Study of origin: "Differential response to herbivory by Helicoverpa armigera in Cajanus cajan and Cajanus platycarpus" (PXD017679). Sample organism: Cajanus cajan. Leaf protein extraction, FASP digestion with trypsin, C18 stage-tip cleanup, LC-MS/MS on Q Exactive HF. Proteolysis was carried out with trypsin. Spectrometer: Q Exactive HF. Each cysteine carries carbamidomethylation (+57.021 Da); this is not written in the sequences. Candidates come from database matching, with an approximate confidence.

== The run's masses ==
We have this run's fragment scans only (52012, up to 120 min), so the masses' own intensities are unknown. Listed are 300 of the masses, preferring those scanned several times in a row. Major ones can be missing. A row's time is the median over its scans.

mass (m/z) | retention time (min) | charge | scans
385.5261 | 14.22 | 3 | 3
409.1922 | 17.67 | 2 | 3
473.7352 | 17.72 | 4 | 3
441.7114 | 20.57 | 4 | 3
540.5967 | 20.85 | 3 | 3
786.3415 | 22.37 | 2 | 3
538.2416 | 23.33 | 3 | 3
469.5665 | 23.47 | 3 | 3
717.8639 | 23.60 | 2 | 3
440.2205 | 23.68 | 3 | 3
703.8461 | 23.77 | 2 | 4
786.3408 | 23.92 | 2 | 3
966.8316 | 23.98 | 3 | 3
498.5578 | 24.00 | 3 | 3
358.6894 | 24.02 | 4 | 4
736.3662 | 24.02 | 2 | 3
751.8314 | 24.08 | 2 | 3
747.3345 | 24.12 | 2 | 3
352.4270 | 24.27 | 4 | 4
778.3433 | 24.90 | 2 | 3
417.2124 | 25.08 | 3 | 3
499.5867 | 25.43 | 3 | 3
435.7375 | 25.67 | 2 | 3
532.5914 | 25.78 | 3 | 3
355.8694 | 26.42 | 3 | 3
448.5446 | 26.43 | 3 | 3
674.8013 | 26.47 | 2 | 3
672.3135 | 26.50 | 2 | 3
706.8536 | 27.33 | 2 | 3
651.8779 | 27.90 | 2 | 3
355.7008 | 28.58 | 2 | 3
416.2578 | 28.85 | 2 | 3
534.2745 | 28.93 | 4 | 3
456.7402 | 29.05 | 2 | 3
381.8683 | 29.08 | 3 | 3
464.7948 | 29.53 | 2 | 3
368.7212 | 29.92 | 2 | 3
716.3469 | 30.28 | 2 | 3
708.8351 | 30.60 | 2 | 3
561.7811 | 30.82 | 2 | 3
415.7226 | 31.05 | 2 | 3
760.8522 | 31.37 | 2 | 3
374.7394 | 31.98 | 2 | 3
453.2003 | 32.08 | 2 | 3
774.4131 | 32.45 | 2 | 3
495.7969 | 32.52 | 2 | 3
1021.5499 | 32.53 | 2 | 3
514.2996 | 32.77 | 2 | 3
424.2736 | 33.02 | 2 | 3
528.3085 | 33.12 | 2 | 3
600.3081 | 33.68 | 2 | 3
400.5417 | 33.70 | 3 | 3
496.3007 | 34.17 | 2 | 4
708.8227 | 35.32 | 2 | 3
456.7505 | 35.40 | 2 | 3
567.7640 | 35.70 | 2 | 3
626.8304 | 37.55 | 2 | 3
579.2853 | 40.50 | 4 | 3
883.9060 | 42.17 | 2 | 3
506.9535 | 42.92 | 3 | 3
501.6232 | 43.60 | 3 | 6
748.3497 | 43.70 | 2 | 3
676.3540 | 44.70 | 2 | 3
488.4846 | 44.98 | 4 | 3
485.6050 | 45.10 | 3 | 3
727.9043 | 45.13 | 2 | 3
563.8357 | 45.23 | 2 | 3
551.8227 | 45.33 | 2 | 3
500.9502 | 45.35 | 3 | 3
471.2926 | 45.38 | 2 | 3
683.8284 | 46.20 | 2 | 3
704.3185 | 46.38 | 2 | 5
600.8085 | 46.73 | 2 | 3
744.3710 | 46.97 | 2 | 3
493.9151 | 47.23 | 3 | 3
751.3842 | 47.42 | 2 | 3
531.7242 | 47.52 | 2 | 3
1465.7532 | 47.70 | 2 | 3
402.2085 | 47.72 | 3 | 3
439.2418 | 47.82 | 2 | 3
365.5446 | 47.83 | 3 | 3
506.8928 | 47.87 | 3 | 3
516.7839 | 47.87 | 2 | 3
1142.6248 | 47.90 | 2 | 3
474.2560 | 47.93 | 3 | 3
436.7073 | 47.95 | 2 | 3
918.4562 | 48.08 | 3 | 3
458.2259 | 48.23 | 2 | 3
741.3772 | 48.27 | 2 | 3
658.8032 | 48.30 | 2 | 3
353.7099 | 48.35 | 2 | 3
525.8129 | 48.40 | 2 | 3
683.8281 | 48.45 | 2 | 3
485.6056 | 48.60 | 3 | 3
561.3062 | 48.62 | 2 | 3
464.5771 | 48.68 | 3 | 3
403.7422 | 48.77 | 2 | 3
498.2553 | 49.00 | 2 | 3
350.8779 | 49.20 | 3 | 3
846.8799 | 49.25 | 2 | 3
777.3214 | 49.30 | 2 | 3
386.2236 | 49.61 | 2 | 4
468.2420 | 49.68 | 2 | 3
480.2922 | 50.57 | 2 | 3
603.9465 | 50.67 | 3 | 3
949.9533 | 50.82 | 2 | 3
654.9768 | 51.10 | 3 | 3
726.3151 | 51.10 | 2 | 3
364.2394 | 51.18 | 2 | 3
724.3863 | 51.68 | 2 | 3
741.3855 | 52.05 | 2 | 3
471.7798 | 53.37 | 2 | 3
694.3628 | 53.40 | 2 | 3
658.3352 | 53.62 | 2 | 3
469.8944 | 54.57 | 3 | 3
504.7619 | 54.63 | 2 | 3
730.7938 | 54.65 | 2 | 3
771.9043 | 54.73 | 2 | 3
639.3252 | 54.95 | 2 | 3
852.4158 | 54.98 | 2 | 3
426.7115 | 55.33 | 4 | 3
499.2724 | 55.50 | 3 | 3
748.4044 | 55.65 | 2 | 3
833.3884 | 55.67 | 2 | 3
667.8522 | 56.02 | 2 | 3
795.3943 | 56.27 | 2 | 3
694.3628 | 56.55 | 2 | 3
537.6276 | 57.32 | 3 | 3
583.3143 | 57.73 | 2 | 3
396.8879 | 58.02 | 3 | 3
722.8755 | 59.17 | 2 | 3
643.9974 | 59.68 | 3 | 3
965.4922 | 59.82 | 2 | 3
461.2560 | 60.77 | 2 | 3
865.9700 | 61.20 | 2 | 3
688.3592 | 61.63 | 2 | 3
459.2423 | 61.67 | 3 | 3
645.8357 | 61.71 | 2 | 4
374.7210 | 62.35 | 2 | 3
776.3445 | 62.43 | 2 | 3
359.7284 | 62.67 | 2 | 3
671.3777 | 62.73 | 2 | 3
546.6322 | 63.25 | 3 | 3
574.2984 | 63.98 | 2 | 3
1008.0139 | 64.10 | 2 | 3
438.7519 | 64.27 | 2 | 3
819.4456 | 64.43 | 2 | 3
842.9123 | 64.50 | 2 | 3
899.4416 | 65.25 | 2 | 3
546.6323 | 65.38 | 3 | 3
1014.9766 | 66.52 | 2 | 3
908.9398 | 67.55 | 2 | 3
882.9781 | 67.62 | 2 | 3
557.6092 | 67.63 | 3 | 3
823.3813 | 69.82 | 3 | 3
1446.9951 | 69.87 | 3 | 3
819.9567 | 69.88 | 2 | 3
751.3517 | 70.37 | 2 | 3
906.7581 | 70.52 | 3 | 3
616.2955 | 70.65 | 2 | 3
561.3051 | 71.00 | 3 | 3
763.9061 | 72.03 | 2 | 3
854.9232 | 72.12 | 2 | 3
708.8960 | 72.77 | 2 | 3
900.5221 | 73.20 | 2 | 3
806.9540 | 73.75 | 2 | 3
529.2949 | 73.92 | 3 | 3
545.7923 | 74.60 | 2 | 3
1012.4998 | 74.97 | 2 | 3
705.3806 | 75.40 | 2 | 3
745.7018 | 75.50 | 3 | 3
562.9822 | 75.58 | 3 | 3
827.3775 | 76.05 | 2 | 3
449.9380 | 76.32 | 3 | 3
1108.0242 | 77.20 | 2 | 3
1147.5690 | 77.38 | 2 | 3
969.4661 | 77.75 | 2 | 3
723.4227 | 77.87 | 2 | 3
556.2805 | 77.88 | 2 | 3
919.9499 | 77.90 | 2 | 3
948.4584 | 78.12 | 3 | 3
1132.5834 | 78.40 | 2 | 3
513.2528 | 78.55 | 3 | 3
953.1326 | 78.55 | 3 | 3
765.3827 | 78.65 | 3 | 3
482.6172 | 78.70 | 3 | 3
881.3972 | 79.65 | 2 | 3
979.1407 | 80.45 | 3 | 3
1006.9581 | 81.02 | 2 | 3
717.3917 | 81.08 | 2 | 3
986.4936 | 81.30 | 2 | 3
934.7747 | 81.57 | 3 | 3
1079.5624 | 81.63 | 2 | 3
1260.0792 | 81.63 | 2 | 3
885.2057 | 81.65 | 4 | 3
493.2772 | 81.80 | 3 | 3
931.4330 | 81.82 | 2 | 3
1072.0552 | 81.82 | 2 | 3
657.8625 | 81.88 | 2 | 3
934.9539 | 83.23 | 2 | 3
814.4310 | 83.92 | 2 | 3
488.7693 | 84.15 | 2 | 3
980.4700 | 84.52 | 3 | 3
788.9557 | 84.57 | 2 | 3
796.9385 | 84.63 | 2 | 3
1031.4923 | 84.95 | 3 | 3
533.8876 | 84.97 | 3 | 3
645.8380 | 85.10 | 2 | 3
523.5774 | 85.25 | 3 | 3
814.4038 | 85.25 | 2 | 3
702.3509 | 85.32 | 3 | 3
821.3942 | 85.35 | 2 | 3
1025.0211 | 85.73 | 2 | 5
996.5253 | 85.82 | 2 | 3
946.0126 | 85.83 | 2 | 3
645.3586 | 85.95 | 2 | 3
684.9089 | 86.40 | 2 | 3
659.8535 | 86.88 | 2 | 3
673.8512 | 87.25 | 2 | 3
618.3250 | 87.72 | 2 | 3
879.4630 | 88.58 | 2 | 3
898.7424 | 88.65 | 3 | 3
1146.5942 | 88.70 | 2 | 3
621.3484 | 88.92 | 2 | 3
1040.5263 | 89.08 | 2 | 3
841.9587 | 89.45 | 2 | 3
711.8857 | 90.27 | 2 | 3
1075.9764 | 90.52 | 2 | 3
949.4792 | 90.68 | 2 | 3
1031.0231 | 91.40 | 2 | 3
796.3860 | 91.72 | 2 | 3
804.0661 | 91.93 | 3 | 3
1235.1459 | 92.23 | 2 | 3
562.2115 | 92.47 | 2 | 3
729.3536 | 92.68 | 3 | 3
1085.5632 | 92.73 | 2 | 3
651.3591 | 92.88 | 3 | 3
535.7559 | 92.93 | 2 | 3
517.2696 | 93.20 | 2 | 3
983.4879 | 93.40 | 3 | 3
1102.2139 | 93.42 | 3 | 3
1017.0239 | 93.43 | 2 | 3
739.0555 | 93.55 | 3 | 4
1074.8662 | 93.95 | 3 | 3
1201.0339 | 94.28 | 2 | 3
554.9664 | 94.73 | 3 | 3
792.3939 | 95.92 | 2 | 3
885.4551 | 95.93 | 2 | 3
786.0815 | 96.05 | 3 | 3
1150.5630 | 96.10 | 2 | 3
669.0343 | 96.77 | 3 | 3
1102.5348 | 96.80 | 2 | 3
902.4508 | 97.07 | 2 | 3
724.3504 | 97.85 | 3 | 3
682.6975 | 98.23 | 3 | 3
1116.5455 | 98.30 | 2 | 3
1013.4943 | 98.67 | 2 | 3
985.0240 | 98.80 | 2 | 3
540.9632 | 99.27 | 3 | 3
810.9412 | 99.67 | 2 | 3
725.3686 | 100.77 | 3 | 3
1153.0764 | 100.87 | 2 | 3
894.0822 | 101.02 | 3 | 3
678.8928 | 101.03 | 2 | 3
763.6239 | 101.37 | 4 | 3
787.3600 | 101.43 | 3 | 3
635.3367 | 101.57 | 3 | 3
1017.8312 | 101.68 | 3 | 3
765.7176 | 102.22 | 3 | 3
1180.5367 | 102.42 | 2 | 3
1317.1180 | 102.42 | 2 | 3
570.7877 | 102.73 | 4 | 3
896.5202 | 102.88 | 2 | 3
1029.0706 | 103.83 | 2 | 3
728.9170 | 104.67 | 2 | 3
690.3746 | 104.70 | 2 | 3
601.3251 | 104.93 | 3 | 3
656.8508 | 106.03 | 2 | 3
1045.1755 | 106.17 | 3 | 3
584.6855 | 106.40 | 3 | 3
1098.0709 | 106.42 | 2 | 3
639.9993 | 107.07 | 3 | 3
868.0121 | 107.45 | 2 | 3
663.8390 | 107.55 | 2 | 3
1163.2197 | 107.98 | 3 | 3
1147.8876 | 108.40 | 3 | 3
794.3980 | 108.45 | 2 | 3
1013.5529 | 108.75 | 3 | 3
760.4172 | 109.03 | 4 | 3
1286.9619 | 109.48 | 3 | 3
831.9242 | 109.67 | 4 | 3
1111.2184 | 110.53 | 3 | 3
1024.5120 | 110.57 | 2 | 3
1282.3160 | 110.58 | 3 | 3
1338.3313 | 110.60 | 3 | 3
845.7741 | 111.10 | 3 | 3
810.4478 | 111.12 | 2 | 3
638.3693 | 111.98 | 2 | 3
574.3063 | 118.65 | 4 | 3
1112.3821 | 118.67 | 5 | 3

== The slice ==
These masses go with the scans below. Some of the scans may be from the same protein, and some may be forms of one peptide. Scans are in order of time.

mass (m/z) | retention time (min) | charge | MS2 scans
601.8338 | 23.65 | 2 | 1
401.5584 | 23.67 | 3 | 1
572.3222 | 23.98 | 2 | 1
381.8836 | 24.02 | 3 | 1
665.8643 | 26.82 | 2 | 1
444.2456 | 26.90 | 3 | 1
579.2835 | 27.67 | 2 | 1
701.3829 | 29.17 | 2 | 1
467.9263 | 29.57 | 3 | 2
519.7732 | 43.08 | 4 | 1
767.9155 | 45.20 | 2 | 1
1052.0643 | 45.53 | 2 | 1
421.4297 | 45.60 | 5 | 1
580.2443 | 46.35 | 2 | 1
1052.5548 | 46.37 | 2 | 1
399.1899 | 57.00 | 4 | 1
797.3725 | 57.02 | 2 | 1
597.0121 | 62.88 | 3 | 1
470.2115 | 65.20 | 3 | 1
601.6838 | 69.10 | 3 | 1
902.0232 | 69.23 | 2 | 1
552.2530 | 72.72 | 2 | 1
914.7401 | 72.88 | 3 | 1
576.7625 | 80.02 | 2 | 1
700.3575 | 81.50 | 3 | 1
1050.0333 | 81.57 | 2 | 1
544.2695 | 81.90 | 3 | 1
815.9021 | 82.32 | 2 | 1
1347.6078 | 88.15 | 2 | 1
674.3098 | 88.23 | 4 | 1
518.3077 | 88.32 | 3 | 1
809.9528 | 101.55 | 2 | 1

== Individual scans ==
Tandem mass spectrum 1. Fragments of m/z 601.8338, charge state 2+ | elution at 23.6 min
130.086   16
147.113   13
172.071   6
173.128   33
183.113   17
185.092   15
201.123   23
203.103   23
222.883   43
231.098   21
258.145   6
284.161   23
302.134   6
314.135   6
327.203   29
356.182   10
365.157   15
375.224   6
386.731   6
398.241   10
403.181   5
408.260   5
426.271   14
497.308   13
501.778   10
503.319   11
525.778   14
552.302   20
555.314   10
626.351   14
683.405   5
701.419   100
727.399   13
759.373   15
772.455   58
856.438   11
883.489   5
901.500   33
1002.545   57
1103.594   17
Top hit: VTTEAPTKVEK 99%
Peaks accounted for: 147.113 -> y1, 375.224 -> y3, 503.319 -> y4, 701.419 -> y6, 772.455 -> y7, 386.731 -> y7(2+), 901.500 -> y8, 1002.545 -> y9, 501.778 -> y9(2+), 1103.594 -> y10, 552.302 -> y10(2+), 201.123 -> b2, 130.086 -> y1-NH3, 258.145 -> y2-H2O, 683.405 -> y6-H2O, 883.489 -> y8-H2O, 183.113 -> b2-H2O, 284.161 -> b3-H2O, 173.128 -> a2, 185.092 -> TT-H2O internal, 203.103 -> TT internal, 231.098 -> TE internal, 302.134 -> TEA internal, 327.203 -> PTK internal, 398.241 -> APTK internal, 403.181 -> TTEA internal, 426.271 -> PTKV internal, 555.314 -> PTKVE internal

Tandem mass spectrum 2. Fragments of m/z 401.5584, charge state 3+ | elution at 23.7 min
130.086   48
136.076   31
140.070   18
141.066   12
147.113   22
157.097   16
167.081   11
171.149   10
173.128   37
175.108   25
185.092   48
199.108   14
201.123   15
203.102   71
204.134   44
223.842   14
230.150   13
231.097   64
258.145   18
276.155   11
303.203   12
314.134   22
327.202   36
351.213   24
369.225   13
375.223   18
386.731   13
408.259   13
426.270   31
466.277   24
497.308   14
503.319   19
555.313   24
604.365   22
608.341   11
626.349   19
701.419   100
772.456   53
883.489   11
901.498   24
Same neutral mass as scan 1, at another charge and at about the same time. The peaks in common include that scan's b2, y1, y3, y4, y6, y7, y7(2+) and y8.
Top hit: VTTEAPTKVEK 99%
Peaks accounted for: 147.113 -> y1, 276.155 -> y2, 375.223 -> y3, 503.319 -> y4, 604.365 -> y5, 701.419 -> y6, 351.213 -> y6(2+), 772.456 -> y7, 386.731 -> y7(2+), 901.498 -> y8, 201.123 -> b2, 130.086 -> y1-NH3, 258.145 -> y2-H2O, 883.489 -> y8-H2O, 173.128 -> a2, 175.108 -> TT-CO internal, 185.092 -> TT-H2O internal, 199.108 -> PT internal, 203.102 -> TT internal, 230.150 -> TK internal, 231.097 -> TE internal, 327.202 -> PTK internal, 426.270 -> PTKV internal, 555.313 -> PTKVE internal

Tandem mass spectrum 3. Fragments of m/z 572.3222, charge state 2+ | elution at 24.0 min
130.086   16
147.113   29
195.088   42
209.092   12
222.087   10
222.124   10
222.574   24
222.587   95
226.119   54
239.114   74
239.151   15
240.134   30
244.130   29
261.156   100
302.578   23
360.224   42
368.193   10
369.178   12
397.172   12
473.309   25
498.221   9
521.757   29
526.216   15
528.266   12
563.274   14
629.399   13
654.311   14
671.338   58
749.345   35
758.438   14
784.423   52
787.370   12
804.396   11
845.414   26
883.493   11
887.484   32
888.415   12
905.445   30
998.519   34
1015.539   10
Top hit: KQEEGVIVNK 99%
Peaks accounted for: 147.113 -> y1, 261.156 -> y2, 360.224 -> y3, 473.309 -> y4, 629.399 -> y6, 758.438 -> y7, 887.484 -> y8, 1015.539 -> y9, 671.338 -> b6, 784.423 -> b7, 883.493 -> b8, 130.086 -> y1-NH3, 244.130 -> y2-NH3, 998.519 -> y9-NH3, 239.151 -> b2-H2O, 240.134 -> b2-NH3, 368.193 -> b3-H2O, 369.178 -> b3-NH3, 498.221 -> b4-NH3, 654.311 -> b6-NH3

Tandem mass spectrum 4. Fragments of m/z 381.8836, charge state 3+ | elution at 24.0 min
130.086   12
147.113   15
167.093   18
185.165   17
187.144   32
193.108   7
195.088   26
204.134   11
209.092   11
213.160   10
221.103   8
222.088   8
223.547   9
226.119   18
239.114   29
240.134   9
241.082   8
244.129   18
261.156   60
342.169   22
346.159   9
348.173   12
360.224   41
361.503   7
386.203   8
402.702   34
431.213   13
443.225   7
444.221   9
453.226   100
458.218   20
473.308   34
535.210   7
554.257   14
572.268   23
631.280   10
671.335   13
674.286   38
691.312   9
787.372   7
The same neutral mass as scan 3, in a different charge state and at about the same time. The peaks in common include that scan's b6, y1, y2, y3 and y4.
Top hit: KQEEGVIVNK 99%
Peaks accounted for: 147.113 -> y1, 261.156 -> y2, 360.224 -> y3, 473.308 -> y4, 386.203 -> b3, 572.268 -> b5, 671.335 -> b6, 130.086 -> y1-NH3, 244.129 -> y2-NH3, 240.134 -> b2-NH3, 554.257 -> b5-H2O

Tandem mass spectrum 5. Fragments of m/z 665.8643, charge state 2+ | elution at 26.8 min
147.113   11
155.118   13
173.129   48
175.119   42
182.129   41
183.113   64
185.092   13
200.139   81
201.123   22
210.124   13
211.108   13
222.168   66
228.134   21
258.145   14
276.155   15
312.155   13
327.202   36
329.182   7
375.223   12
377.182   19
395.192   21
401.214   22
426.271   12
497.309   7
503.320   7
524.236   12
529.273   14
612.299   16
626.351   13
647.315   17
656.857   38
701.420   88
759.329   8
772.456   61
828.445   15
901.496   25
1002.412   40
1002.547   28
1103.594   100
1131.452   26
Compared with scan 2, the neutral mass is about 128.06 Da heavier. Shared peaks include scan 2's y1, y2, y3, y4, y6, y7 and y8. Moved by the same mass: scan 2's b2 to 329.182 (b3 here).
Top hit: QVTTEAPTKVEK 99%
Peaks accounted for: 147.113 -> y1, 276.155 -> y2, 375.223 -> y3, 503.320 -> y4, 701.420 -> y6, 772.456 -> y7, 901.496 -> y8, 1002.547 -> y9, 1103.594 -> y10, 228.134 -> b2, 329.182 -> b3, 258.145 -> y2-H2O, 210.124 -> b2-H2O, 211.108 -> b2-NH3, 312.155 -> b3-NH3, 612.299 -> b6-H2O, 200.139 -> a2, 656.857 -> precursor-H2O(2+), 173.129 -> VT-CO internal, 183.113 -> VT-H2O internal, 201.123 -> VT internal, 327.202 -> PTK internal, 426.271 -> PTKV internal

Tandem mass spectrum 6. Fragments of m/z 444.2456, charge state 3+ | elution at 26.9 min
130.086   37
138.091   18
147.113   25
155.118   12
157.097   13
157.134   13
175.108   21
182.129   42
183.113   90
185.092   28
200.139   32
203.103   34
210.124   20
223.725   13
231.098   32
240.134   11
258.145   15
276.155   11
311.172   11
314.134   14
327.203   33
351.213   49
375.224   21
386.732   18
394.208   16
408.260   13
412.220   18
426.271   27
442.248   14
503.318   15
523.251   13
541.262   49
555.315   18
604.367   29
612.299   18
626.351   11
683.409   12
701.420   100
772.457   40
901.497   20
The same neutral mass as scan 5, in a different charge state and at about the same time. Recurring here: that scan's y1, y2, y3, y4, y6, y7 and y8.
Top hit: QVTTEAPTKVEK 99%
Peaks accounted for: 147.113 -> y1, 276.155 -> y2, 375.224 -> y3, 503.318 -> y4, 604.367 -> y5, 701.420 -> y6, 351.213 -> y6(2+), 772.457 -> y7, 386.732 -> y7(2+), 901.497 -> y8, 130.086 -> y1-NH3, 258.145 -> y2-H2O, 683.409 -> y6-H2O, 442.248 -> y8-H2O(2+), 210.124 -> b2-H2O, 311.172 -> b3-H2O, 412.220 -> b4-H2O, 541.262 -> b5-H2O, 612.299 -> b6-H2O, 200.139 -> a2, 175.108 -> TT-CO internal, 185.092 -> TT-H2O internal, 203.103 -> TT internal, 231.098 -> TE internal, 327.203 -> PTK internal, 426.271 -> PTKV internal, 555.315 -> PTKVE internal

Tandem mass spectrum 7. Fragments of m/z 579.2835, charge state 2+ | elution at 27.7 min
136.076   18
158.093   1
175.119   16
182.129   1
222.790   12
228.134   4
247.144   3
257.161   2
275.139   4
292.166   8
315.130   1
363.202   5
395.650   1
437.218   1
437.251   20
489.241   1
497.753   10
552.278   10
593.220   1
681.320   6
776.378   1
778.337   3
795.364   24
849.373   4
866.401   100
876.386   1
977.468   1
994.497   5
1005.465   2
Top hit: YKANEDYVR 99%
Peaks accounted for: 175.119 -> y1, 437.251 -> y3, 552.278 -> y4, 681.320 -> y5, 795.364 -> y6, 866.401 -> y7, 994.497 -> y8, 497.753 -> y8(2+), 292.166 -> b2, 363.202 -> b3, 158.093 -> y1-NH3, 257.161 -> y2-NH3, 778.337 -> y6-NH3, 849.373 -> y7-NH3, 977.468 -> y8-NH3, 489.241 -> y8-NH3(2+), 275.139 -> b2-NH3, 315.130 -> ANE internal, 136.076 -> immonium Y

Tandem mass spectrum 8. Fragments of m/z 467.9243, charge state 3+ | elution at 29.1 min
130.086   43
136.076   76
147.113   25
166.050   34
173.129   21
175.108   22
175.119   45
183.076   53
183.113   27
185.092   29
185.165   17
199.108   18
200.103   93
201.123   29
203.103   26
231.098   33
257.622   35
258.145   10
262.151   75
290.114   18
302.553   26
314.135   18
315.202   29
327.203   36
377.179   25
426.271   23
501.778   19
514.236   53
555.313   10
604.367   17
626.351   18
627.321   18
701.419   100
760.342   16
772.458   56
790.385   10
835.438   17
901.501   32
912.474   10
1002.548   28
Against scan 6, this peptide measures about 71.04 Da heavier. The peaks in common include scan 6's y1, y5, y6, y7 and y8.
Top hit: AQVTTEAPTKVEK 99%
Peaks accounted for: 147.113 -> y1, 604.367 -> y5, 701.419 -> y6, 772.458 -> y7, 901.501 -> y8, 1002.548 -> y9, 501.778 -> y9(2+), 200.103 -> b2, 130.086 -> y1-NH3, 258.145 -> y2-H2O, 183.076 -> b2-NH3, 327.203 -> PTK internal, 426.271 -> PTKV internal, 555.313 -> PTKVE internal

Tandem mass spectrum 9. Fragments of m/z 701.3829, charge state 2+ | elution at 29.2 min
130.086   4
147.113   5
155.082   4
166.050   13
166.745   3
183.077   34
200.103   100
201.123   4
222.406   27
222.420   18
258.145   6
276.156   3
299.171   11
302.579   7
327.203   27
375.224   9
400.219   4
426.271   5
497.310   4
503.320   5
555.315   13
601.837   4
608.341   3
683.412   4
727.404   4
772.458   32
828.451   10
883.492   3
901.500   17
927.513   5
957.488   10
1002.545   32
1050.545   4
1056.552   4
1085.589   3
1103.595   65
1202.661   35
Same neutral mass as scan 8, in a different charge state and at about the same time. Recurring here: scan 8's b2, y1, y7, y8 and y9.
Top hit: AQVTTEAPTKVEK 99%
Peaks accounted for: 147.113 -> y1, 276.156 -> y2, 375.224 -> y3, 503.320 -> y4, 772.458 -> y7, 901.500 -> y8, 1002.545 -> y9, 1103.595 -> y10, 1202.661 -> y11, 601.837 -> y11(2+), 200.103 -> b2, 299.171 -> b3, 400.219 -> b4, 130.086 -> y1-NH3, 258.145 -> y2-H2O, 683.412 -> y6-H2O, 883.492 -> y8-H2O, 1085.589 -> y10-H2O, 183.077 -> b2-NH3, 201.123 -> VT internal, 327.203 -> PTK internal, 426.271 -> PTKV internal, 555.315 -> PTKVE internal

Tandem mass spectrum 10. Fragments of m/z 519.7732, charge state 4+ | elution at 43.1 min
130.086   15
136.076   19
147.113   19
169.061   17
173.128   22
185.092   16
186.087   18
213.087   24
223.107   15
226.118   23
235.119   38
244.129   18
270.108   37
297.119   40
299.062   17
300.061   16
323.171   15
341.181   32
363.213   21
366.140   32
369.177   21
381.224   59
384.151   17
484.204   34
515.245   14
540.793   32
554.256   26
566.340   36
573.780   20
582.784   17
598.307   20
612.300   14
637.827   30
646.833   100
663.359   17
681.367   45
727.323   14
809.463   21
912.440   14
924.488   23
Top hit: EGQSIGVIPDGVDKDGKPHK 99%
Peaks accounted for: 147.113 -> y1, 381.224 -> y3, 566.340 -> y5, 681.367 -> y6, 809.463 -> y7, 924.488 -> y8, 540.793 -> y10(2+), 598.307 -> y11(2+), 646.833 -> y12(2+), 515.245 -> b5, 130.086 -> y1-NH3, 363.213 -> y3-H2O, 663.359 -> y6-H2O, 637.827 -> y12-H2O(2+), 169.061 -> b2-H2O, 297.119 -> b3-H2O, 384.151 -> b4-H2O, 554.256 -> b6-H2O, 185.092 -> PD-CO internal, 186.087 -> GQ internal, 213.087 -> PD internal, 235.119 -> PH internal, 244.129 -> DK internal, 270.108 -> PDG internal, 369.177 -> PDGV internal, 484.204 -> PDGVD internal, 612.300 -> PDGVDK internal

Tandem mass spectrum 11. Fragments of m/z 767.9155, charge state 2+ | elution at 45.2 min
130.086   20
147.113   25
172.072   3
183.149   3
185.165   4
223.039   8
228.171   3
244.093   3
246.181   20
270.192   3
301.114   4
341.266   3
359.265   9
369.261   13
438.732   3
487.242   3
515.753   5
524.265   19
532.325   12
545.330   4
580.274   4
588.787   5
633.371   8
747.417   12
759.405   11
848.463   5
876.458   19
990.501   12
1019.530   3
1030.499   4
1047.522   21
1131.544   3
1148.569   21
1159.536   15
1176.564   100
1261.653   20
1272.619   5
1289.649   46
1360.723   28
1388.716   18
Top hit: RLVYTNENGELVK 99%
Peaks accounted for: 147.113 -> y1, 246.181 -> y2, 359.265 -> y3, 545.330 -> y5, 270.192 -> b2, 369.261 -> b3, 532.325 -> b4, 633.371 -> b5, 747.417 -> b6, 876.458 -> b7, 438.732 -> b7(2+), 990.501 -> b8, 1047.522 -> b9, 524.265 -> b9(2+), 1176.564 -> b10, 588.787 -> b10(2+), 1289.649 -> b11, 1388.716 -> b12, 130.086 -> y1-NH3, 228.171 -> y2-H2O, 1148.569 -> y10-H2O, 1360.723 -> y12-H2O, 487.242 -> b8-NH3(2+), 1030.499 -> b9-NH3, 515.753 -> b9-NH3(2+), 1159.536 -> b10-NH3, 580.274 -> b10-NH3(2+), 1272.619 -> b11-NH3, 341.266 -> a3, 848.463 -> a7, 1019.530 -> a9, 1261.653 -> a11, 759.405 -> precursor-NH3(2+), 172.072 -> NG internal, 244.093 -> NE internal, 301.114 -> ENG internal

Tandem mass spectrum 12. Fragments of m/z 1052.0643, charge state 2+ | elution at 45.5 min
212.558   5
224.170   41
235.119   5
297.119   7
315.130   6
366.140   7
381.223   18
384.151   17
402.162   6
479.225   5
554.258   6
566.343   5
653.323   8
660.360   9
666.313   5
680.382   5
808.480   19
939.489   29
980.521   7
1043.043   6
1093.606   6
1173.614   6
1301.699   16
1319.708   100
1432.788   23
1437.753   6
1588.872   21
Top hit: EGQSIGVIPEGIDKNGKPHK 99%
Peaks accounted for: 381.223 -> y3, 566.343 -> y5, 680.382 -> y6, 808.480 -> y7, 1093.606 -> y10, 1319.708 -> y12, 660.360 -> y12(2+), 1432.788 -> y13, 1588.872 -> y15, 315.130 -> b3, 402.162 -> b4, 1301.699 -> y12-H2O, 297.119 -> b3-H2O, 384.151 -> b4-H2O, 554.258 -> b6-H2O, 653.323 -> b7-H2O, 1043.043 -> precursor-H2O(2+), 235.119 -> PH internal

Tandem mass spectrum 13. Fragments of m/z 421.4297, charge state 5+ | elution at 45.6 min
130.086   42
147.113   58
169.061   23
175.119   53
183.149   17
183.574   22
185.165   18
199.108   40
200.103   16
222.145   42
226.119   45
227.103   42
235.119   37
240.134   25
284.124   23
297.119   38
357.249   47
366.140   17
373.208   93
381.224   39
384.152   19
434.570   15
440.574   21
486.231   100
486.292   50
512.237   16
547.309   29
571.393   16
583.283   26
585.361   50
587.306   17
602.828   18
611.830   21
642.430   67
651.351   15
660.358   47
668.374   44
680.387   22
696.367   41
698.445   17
The same neutral mass as scan 12, at another charge and at about the same time. Recurring here: scan 12's y3, y6 and y12(2+).
Top hit: EGQSIGVIPEGIDKNGKPHK 90%
Peaks accounted for: 147.113 -> y1, 381.224 -> y3, 680.387 -> y6, 547.309 -> y10(2+), 611.830 -> y11(2+), 660.358 -> y12(2+), 440.574 -> y12(3+), 130.086 -> y1-NH3, 602.828 -> y11-H2O(2+), 651.351 -> y12-H2O(2+), 169.061 -> b2-H2O, 297.119 -> b3-H2O, 384.152 -> b4-H2O, 284.124 -> PEG internal, 512.237 -> PEGID internal

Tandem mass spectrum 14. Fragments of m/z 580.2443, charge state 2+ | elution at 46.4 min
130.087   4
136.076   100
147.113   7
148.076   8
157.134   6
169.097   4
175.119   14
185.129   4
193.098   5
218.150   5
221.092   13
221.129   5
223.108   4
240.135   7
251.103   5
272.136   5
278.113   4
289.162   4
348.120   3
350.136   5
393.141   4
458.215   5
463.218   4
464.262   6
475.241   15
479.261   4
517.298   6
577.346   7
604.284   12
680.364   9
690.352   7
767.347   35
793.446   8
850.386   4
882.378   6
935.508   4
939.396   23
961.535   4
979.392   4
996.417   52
Top hit: YGGDYEWNR 99%
Peaks accounted for: 175.119 -> y1, 289.162 -> y2, 475.241 -> y3, 604.284 -> y4, 767.347 -> y5, 882.378 -> y6, 939.396 -> y7, 996.417 -> y8, 221.092 -> b2, 278.113 -> b3, 393.141 -> b4, 272.136 -> y2-NH3, 458.215 -> y3-NH3, 979.392 -> y8-NH3, 193.098 -> a2, 136.076 -> immonium Y
Likely interfering peptide: HGVAVIPGSACGSSGNLR, charge 3, m/z 580.29; its peaks: 464.262 -> b5, 577.346 -> b6, 690.352 -> y7, 850.386 -> y8

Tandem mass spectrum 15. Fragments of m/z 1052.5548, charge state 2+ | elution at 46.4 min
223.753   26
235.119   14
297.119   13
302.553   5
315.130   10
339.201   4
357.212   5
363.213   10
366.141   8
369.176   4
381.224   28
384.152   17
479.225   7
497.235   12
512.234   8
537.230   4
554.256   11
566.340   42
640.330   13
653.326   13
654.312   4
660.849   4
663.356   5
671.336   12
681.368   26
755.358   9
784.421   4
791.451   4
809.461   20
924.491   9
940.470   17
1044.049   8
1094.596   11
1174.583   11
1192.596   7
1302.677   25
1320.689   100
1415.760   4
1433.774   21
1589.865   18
Compared with scan 12, the neutral mass is about 0.98 Da heavier. Shared peaks include that scan's b3, y3 and y5. Shifted by that mass, divided by the ion's charge: scan 12's y6 to 681.368, y7 to 809.461, y10 to 1094.596, y12 to 1320.689, y12(2+) to 660.849.
Top hit: EGQSIGVIPEGIDKN(deam)GKPHK 99%
Peaks accounted for: 381.224 -> y3, 566.340 -> y5, 681.368 -> y6, 809.461 -> y7, 924.491 -> y8, 1094.596 -> y10, 1320.689 -> y12, 660.849 -> y12(2+), 1433.774 -> y13, 1589.865 -> y15, 315.130 -> b3, 671.336 -> b7, 784.421 -> b8, 363.213 -> y3-H2O, 1302.677 -> y12-H2O, 1415.760 -> y13-H2O, 297.119 -> b3-H2O, 384.152 -> b4-H2O, 497.235 -> b5-H2O, 554.256 -> b6-H2O, 653.326 -> b7-H2O, 654.312 -> b7-NH3, 1044.049 -> precursor-NH3(2+), 235.119 -> PH internal, 357.212 -> IDK internal, 512.234 -> PEGID internal, 640.330 -> PEGIDK internal

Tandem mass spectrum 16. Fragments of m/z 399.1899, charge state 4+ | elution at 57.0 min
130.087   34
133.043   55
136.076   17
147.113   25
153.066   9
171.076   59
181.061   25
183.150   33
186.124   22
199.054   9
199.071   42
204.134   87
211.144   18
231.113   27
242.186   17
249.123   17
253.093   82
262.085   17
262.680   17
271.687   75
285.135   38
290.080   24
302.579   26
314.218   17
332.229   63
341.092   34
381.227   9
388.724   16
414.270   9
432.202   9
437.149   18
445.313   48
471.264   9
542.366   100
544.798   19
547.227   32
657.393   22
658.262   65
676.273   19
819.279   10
Top hit: ESCEFFHDPLKGK 99%
Peaks accounted for: 147.113 -> y1, 204.134 -> y2, 332.229 -> y3, 445.313 -> y4, 542.366 -> y5, 271.687 -> y5(2+), 657.393 -> y6, 471.264 -> y8(2+), 544.798 -> y9(2+), 130.087 -> y1-NH3, 186.124 -> y2-H2O, 314.218 -> y3-H2O, 388.724 -> y7-H2O(2+), 199.071 -> b2-H2O, 183.150 -> PL-CO internal, 211.144 -> PL internal, 242.186 -> LK internal, 253.093 -> HD internal, 262.085 -> CE-CO internal, 285.135 -> FH internal, 290.080 -> CE internal, 432.202 -> FFH internal, 437.149 -> CEF internal, 547.227 -> FFHD internal, 133.043 -> immonium C(cam)

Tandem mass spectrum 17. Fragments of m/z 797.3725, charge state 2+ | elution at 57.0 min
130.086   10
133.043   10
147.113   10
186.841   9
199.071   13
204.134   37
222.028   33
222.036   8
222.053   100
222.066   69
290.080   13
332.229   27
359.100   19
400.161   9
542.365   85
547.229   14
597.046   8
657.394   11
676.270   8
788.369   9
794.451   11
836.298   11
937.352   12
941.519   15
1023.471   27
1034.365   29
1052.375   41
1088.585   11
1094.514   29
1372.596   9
The same neutral mass as scan 16, at another charge and at about the same time. The peaks in common include that scan's y1, y2, y3, y5 and y6.
Top hit: ESCEFFHDPLKGK 99%
Peaks accounted for: 147.113 -> y1, 204.134 -> y2, 332.229 -> y3, 542.365 -> y5, 657.394 -> y6, 794.451 -> y7, 941.519 -> y8, 1088.585 -> y9, 937.352 -> b7, 1052.375 -> b8, 130.086 -> y1-NH3, 199.071 -> b2-H2O, 359.100 -> b3-H2O, 1034.365 -> b8-H2O, 1372.596 -> b11-H2O, 788.369 -> precursor-H2O(2+), 290.080 -> CE internal, 400.161 -> FHD internal, 547.229 -> FFHD internal, 133.043 -> immonium C(cam)

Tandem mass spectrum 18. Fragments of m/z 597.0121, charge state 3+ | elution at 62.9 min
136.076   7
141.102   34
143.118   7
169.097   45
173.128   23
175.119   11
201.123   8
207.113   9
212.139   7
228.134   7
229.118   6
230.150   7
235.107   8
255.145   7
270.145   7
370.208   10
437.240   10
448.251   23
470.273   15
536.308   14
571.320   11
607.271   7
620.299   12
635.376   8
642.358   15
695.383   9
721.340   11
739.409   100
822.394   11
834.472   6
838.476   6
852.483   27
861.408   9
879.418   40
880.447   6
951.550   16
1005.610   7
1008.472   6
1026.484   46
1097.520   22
Top hit: VSTKPPELVVPATPTPR 90%
Peaks accounted for: 175.119 -> y1, 470.273 -> y4, 571.320 -> y5, 642.358 -> y6, 838.476 -> y8, 370.208 -> b7(2+), 852.483 -> b8, 951.550 -> b9, 255.145 -> y2-NH3, 169.097 -> b2-H2O, 270.145 -> b3-H2O, 834.472 -> b8-H2O, 212.139 -> TK-H2O internal, 230.150 -> TK internal, 437.240 -> PPEL internal, 536.308 -> PPELV internal, 635.376 -> PPELVV internal

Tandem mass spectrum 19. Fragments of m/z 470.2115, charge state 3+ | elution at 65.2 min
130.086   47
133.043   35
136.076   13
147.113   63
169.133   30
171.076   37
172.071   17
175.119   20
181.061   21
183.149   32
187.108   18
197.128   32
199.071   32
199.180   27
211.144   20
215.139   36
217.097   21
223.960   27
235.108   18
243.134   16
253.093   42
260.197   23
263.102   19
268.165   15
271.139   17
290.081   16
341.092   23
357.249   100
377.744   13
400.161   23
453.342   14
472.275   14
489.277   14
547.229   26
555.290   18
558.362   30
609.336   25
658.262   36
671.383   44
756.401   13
Relative to scan 17, the neutral mass is about 185.12 Da lighter. Shared peaks include scan 17's y1. Shifted by that mass: scan 17's y5 to 357.249 (y3 here), y6 to 472.275 (y4 here), y7 to 609.336 (y5 here), y8 to 756.401 (y6 here).
Top hit: ESCEFFHDPLK 99%
Peaks accounted for: 147.113 -> y1, 260.197 -> y2, 357.249 -> y3, 472.275 -> y4, 609.336 -> y5, 756.401 -> y6, 130.086 -> y1-NH3, 199.071 -> b2-H2O, 400.161 -> FHD internal, 547.229 -> FFHD internal, 133.043 -> immonium C(cam)

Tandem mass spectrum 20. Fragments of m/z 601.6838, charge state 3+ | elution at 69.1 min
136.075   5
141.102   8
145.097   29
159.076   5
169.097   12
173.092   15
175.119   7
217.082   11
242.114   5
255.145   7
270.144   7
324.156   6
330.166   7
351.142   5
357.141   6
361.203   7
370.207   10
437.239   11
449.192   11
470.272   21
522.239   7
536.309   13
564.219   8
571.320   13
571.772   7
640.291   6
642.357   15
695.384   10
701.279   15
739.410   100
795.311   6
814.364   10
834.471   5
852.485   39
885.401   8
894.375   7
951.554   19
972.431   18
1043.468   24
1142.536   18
Top hit: no peptide assigned

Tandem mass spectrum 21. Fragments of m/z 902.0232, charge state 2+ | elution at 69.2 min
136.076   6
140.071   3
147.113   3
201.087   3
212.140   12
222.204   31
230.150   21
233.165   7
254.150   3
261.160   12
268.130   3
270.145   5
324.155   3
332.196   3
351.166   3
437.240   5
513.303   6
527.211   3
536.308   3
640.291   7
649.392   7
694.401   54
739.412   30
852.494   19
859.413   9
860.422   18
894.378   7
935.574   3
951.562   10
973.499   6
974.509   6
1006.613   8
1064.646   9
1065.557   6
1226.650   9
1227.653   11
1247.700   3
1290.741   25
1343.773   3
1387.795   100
Top hit: unassigned

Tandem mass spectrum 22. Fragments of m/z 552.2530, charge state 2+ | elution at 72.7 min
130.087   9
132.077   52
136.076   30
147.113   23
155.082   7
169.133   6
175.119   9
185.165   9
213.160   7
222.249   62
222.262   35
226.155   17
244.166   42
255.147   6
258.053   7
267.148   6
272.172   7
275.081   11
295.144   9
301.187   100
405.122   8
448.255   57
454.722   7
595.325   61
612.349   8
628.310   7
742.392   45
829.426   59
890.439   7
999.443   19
Top hit: NCSFFFGPK 99%
Peaks accounted for: 147.113 -> y1, 244.166 -> y2, 301.187 -> y3, 448.255 -> y4, 595.325 -> y5, 742.392 -> y6, 829.426 -> y7, 275.081 -> b2, 130.087 -> y1-NH3, 226.155 -> y2-H2O, 258.053 -> b2-NH3, 155.082 -> GP internal, 267.148 -> FF-CO internal, 295.144 -> FF internal

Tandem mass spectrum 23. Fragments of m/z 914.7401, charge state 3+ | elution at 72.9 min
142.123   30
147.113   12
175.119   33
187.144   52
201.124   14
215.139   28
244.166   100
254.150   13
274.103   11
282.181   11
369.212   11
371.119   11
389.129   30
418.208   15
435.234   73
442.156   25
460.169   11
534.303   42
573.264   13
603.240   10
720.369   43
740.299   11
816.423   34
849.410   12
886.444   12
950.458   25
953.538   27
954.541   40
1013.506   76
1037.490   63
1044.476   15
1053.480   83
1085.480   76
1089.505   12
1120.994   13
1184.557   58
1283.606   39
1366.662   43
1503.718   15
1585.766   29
Top hit: ITGDDAPGETW(diox)HM(ox)VFSTEGEVPYR 70% or ITGDDAP(ox)GETW(diox)HMVFSTEGEVPYR 10%
Peaks accounted for (top candidate): 175.119 -> y1, 435.234 -> y3, 534.303 -> y4, 720.369 -> y6, 849.410 -> y7, 950.458 -> y8, 1037.490 -> y9, 1184.557 -> y10, 1085.480 -> y18(2+), 1120.994 -> y19(2+), 215.139 -> b2, 418.208 -> y3-NH3, 1366.662 -> y12-CH4SO, 1503.718 -> y13-CH4SO, 1053.480 -> y18-CH4SO(2+), 254.150 -> b3-H2O, 187.144 -> a2, 244.166 -> a3, 274.103 -> TGD internal, 389.129 -> TGDD internal, 603.240 -> PGETW(diox) internal, 740.299 -> PGETW(diox)H internal

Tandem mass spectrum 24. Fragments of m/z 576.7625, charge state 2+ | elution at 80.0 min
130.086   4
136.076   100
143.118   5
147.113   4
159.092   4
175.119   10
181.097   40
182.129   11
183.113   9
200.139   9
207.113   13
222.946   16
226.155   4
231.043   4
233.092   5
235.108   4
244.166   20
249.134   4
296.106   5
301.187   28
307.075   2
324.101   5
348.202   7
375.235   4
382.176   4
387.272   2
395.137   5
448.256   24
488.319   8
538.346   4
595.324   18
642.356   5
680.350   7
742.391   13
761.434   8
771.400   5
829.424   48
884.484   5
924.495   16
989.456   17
Top hit: YCSFFFGPK 99%
Peaks accounted for: 147.113 -> y1, 244.166 -> y2, 301.187 -> y3, 448.256 -> y4, 595.324 -> y5, 742.391 -> y6, 829.424 -> y7, 989.456 -> y8, 324.101 -> b2, 130.086 -> y1-NH3, 226.155 -> y2-H2O, 296.106 -> a2, 207.113 -> SF-CO internal, 235.108 -> SF internal, 382.176 -> SFF internal, 395.137 -> CSF internal, 136.076 -> immonium Y

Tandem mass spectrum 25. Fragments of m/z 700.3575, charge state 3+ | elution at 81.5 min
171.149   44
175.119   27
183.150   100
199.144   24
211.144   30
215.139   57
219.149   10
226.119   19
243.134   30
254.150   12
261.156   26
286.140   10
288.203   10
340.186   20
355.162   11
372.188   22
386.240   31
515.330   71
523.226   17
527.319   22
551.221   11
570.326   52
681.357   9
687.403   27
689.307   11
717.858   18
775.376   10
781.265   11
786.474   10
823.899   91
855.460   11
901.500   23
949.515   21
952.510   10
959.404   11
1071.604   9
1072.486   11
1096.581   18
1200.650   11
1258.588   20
Top hit: LEPLPDGSGHFFNLSVQNK 90%
Peaks accounted for: 261.156 -> y2, 949.515 -> y8, 1096.581 -> y9, 717.858 -> y13(2+), 775.376 -> y14(2+), 823.899 -> y15(2+), 243.134 -> b2, 340.186 -> b3, 372.188 -> y3-NH3, 215.139 -> a2, 551.221 -> PDGSGH internal

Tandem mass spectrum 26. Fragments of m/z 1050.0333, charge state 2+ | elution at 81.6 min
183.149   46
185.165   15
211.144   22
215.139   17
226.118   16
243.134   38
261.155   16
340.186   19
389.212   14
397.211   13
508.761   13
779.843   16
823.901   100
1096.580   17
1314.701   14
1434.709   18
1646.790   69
The same neutral mass as scan 25, at another charge and at about the same time. Recurring here: scan 25's b2, b3, y2, y9 and y15(2+).
Top hit: LEPLPDGSGHFFNLSVQNK 90%
Peaks accounted for: 261.155 -> y2, 389.212 -> y3, 1096.580 -> y9, 1434.709 -> y13, 1646.790 -> y15, 823.901 -> y15(2+), 243.134 -> b2, 340.186 -> b3, 215.139 -> a2, 183.149 -> PL-CO internal, 211.144 -> PL internal

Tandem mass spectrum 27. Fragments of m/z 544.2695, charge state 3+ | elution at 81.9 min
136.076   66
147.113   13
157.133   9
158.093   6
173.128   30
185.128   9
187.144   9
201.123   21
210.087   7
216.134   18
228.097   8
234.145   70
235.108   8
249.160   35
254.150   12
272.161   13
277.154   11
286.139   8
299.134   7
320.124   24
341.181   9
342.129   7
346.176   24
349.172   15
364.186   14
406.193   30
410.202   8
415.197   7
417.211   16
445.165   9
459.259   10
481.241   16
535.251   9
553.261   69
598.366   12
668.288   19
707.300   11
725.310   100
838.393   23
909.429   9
Top hit: LYSIASSALGDFGDSK 99%
Peaks accounted for: 147.113 -> y1, 234.145 -> y2, 349.172 -> y3, 406.193 -> y4, 553.261 -> y5, 668.288 -> y6, 725.310 -> y7, 838.393 -> y8, 909.429 -> y9, 277.154 -> b2, 364.186 -> b3, 216.134 -> y2-H2O, 535.251 -> y5-H2O, 707.300 -> y7-H2O, 346.176 -> b3-H2O, 459.259 -> b4-H2O, 249.160 -> a2, 157.133 -> IA-CO internal, 173.128 -> SI-CO internal, 185.128 -> IA internal, 201.123 -> SI internal, 254.150 -> SIA-H2O internal, 272.161 -> SIA internal, 286.139 -> LGD internal, 320.124 -> GDF internal, 136.076 -> immonium Y

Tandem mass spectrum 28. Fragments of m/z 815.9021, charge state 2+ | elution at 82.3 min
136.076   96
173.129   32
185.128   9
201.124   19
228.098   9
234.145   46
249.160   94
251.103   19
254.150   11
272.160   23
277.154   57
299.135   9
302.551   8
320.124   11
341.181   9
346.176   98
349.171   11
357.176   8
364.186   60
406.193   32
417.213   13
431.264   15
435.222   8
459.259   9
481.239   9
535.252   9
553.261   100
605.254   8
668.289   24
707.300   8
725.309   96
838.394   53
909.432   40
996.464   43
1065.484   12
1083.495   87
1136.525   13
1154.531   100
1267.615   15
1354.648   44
Same neutral mass as scan 27, in a different charge state and at about the same time. Shared peaks include scan 27's y2, y3, y4, y5, y6, y7, y8 and y9.
Top hit: LYSIASSALGDFGDSK 99%
Peaks accounted for: 234.145 -> y2, 349.171 -> y3, 406.193 -> y4, 553.261 -> y5, 668.289 -> y6, 725.309 -> y7, 838.394 -> y8, 909.432 -> y9, 996.464 -> y10, 1083.495 -> y11, 1154.531 -> y12, 1267.615 -> y13, 1354.648 -> y14, 277.154 -> b2, 364.186 -> b3, 535.252 -> y5-H2O, 707.300 -> y7-H2O, 1065.484 -> y11-H2O, 1136.525 -> y12-H2O, 346.176 -> b3-H2O, 459.259 -> b4-H2O, 249.160 -> a2, 173.129 -> SI-CO internal, 185.128 -> IA internal, 201.124 -> SI internal, 251.103 -> YS internal, 254.150 -> SIA-H2O internal, 272.160 -> SIA internal, 320.124 -> GDF internal, 357.176 -> ALGD internal, 435.222 -> YSIA internal, 136.076 -> immonium Y

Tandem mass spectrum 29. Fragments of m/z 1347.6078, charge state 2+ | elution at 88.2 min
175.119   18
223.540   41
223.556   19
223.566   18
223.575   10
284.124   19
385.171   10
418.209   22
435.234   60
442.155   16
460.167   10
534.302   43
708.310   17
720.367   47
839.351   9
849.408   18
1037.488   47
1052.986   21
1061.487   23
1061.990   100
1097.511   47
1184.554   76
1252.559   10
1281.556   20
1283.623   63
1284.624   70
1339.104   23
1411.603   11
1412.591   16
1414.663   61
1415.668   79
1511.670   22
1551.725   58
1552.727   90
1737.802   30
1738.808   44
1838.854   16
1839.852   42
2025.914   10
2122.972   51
Top hit: ITGDDAPGETWHMVFSTEGEVPYR 99%
Peaks accounted for: 175.119 -> y1, 435.234 -> y3, 534.302 -> y4, 720.367 -> y6, 849.408 -> y7, 1037.488 -> y9, 1184.554 -> y10, 1283.623 -> y11, 1414.663 -> y12, 1551.725 -> y13, 1737.802 -> y14, 1838.854 -> y15, 1061.487 -> y18(2+), 1411.603 -> b13, 418.209 -> y3-NH3, 1339.104 -> precursor-NH3(2+), 284.124 -> DAP internal, 385.171 -> PGET internal, 708.310 -> PGETWH internal, 1284.624 -> y11+i, 1415.668 -> y12+i, 1552.727 -> y13+i, 1738.808 -> y14+i

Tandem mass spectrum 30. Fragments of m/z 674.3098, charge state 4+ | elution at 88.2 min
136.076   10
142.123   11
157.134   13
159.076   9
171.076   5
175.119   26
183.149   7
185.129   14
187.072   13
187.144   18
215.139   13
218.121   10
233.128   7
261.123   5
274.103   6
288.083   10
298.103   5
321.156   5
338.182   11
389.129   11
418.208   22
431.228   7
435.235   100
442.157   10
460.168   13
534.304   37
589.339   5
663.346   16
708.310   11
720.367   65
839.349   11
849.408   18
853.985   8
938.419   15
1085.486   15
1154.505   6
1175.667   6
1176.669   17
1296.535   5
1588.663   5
Same neutral mass as scan 29, at another charge and at about the same time. The peaks in common include scan 29's y1, y3, y4, y6 and y7.
Top hit: ITGDDAPGETWHMVFSTEGEVPYR 90%
Peaks accounted for: 175.119 -> y1, 338.182 -> y2, 435.235 -> y3, 218.121 -> y3(2+), 534.304 -> y4, 663.346 -> y5, 720.367 -> y6, 849.408 -> y7, 215.139 -> b2, 321.156 -> y2-NH3, 418.208 -> y3-NH3, 187.144 -> a2, 159.076 -> TG internal, 187.072 -> DA internal, 233.128 -> PY-CO internal, 261.123 -> PY internal, 274.103 -> TGD internal, 288.083 -> GDD internal, 389.129 -> TGDD internal, 708.310 -> PGETWH internal, 136.076 -> immonium Y

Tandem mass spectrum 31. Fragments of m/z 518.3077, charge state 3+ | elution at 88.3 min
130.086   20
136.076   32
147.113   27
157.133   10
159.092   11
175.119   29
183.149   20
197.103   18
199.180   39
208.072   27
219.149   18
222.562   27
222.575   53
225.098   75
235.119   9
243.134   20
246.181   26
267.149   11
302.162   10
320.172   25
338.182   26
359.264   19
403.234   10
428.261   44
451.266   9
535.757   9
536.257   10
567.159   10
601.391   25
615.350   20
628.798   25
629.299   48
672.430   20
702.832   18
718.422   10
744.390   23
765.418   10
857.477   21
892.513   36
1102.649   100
Top hit: LLSHPLGYALELVK 99%
Peaks accounted for: 147.113 -> y1, 246.181 -> y2, 359.264 -> y3, 601.391 -> y5, 672.430 -> y6, 892.513 -> y8, 1102.649 -> y10, 451.266 -> b4, 718.422 -> b7, 130.086 -> y1-NH3, 199.180 -> a2, 320.172 -> LSH-H2O internal, 338.182 -> LSH internal, 615.350 -> PLGYAL internal, 136.076 -> immonium Y

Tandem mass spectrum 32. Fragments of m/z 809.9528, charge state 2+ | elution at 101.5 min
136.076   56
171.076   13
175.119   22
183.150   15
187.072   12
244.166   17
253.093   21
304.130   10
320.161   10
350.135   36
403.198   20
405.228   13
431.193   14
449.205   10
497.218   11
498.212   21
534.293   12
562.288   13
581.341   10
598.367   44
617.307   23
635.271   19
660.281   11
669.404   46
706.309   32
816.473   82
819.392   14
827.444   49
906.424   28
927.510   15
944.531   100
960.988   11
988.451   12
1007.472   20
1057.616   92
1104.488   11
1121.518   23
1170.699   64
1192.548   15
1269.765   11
Top hit: EGYVLLQFAPAVGVR 99%
Peaks accounted for: 175.119 -> y1, 598.367 -> y6, 669.404 -> y7, 816.473 -> y8, 944.531 -> y9, 1057.616 -> y10, 1170.699 -> y11, 1269.765 -> y12, 187.072 -> b2, 350.135 -> b3, 449.205 -> b4, 562.288 -> b5, 581.341 -> y6-NH3, 927.510 -> y9-NH3, 431.193 -> b4-H2O, 534.293 -> a5, 320.161 -> GYV internal, 136.076 -> immonium Y

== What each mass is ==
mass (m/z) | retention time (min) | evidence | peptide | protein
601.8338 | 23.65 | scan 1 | VTTEAPTKVEK | Ferredoxin--NADP reductase, chloroplastic (A0A151TIC0)
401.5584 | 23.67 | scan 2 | VTTEAPTKVEK | Ferredoxin--NADP reductase, chloroplastic (A0A151TIC0)
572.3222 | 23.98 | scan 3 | KQEEGVIVNK | Ferredoxin--NADP reductase, chloroplastic (A0A151TIC0)
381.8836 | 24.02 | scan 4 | KQEEGVIVNK | Ferredoxin--NADP reductase, chloroplastic (A0A151TIC0)
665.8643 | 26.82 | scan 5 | QVTTEAPTKVEK | Ferredoxin--NADP reductase, chloroplastic (A0A151TIC0)
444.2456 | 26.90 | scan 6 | QVTTEAPTKVEK | Ferredoxin--NADP reductase, chloroplastic (A0A151TIC0)
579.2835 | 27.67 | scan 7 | YKANEDYVR | Taxadien-5-alpha-ol O-acetyltransferase (A0A151QQC5)
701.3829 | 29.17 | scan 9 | AQVTTEAPTKVEK | Ferredoxin--NADP reductase, chloroplastic (A0A151TIC0)
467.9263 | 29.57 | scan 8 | AQVTTEAPTKVEK | Ferredoxin--NADP reductase, chloroplastic (A0A151TIC0)
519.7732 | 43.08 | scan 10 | EGQSIGVIPDGVDKDGKPHK | a variant or close relative of Ferredoxin--NADP reductase, chloroplastic (A0A151TIC0)
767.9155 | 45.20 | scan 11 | RLVYTNENGELVK | Ferredoxin--NADP reductase, chloroplastic (A0A151TIC0)
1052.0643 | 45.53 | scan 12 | EGQSIGVIPEGIDKNGKPHK | Ferredoxin--NADP reductase, chloroplastic (A0A151TIC0)
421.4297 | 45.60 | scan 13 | EGQSIGVIPEGIDKNGKPHK | Ferredoxin--NADP reductase, chloroplastic (A0A151TIC0)
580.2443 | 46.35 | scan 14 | YGGDYEWNR | Single-stranded DNA-binding protein WHY1, chloroplastic (A0A151RVD1)
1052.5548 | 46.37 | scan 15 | EGQSIGVIPEGIDKN(deam)GKPHK | Ferredoxin--NADP reductase, chloroplastic (A0A151TIC0)
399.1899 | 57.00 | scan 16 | ESCEFFHDPLKGK | Single-stranded DNA-binding protein WHY1, chloroplastic (A0A151RVD1)
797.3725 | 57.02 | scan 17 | ESCEFFHDPLKGK | Single-stranded DNA-binding protein WHY1, chloroplastic (A0A151RVD1)
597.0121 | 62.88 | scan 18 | VSTKPPELVVPATPTPR | Taxadien-5-alpha-ol O-acetyltransferase (A0A151QQC5)
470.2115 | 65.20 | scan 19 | ESCEFFHDPLK | Single-stranded DNA-binding protein WHY1, chloroplastic (A0A151RVD1)
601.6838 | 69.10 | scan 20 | no label | -
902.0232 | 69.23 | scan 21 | no label | -
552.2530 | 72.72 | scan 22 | NCSFFFGPK | a variant or close relative of Taxadien-5-alpha-ol O-acetyltransferase (A0A151QQC5)
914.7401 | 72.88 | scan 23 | ITGDDAPGETW(diox)HM(ox)VFSTEGEVPYR (uncertain) | Ferredoxin--NADP reductase, chloroplastic (A0A151TIC0), if the peptide is right
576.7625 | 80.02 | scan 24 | YCSFFFGPK | Taxadien-5-alpha-ol O-acetyltransferase (A0A151QQC5)
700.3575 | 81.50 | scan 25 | LEPLPDGSGHFFNLSVQNK | Single-stranded DNA-binding protein WHY1, chloroplastic (A0A151RVD1)
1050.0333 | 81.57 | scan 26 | LEPLPDGSGHFFNLSVQNK | Single-stranded DNA-binding protein WHY1, chloroplastic (A0A151RVD1)
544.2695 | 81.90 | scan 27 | LYSIASSALGDFGDSK | Ferredoxin--NADP reductase, chloroplastic (A0A151TIC0)
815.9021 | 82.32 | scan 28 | LYSIASSALGDFGDSK | Ferredoxin--NADP reductase, chloroplastic (A0A151TIC0)
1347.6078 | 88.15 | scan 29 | ITGDDAPGETWHMVFSTEGEVPYR | Ferredoxin--NADP reductase, chloroplastic (A0A151TIC0)
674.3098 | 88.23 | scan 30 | ITGDDAPGETWHMVFSTEGEVPYR | Ferredoxin--NADP reductase, chloroplastic (A0A151TIC0)
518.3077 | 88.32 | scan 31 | LLSHPLGYALELVK | Taxadien-5-alpha-ol O-acetyltransferase (A0A151QQC5)
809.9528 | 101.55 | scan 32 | EGYVLLQFAPAVGVR | Single-stranded DNA-binding protein WHY1, chloroplastic (A0A151RVD1)

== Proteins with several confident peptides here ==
- Scans 1, 2, 3, 4, 5, 6, 8, 9, 10, 11, 12, 13, 15, 27, 28, 29 and 30: 9 peptides of Ferredoxin--NADP reductase, chloroplastic (KK1_013115, A0A151TIC0) or of its close relatives. Scan 23 may belong here too.
- Scans 7, 18, 22, 24 and 31: 5 peptides of Taxadien-5-alpha-ol O-acetyltransferase (KK1_046826, A0A151QQC5) or of its close relatives.
- Scans 14, 16, 17, 19, 25, 26 and 32: 5 peptides of Single-stranded DNA-binding protein WHY1, chloroplastic (KK1_031914, A0A151RVD1). These scans cover residues 121-135, 162-174, 186-204 and 260-268 of its 268 residues.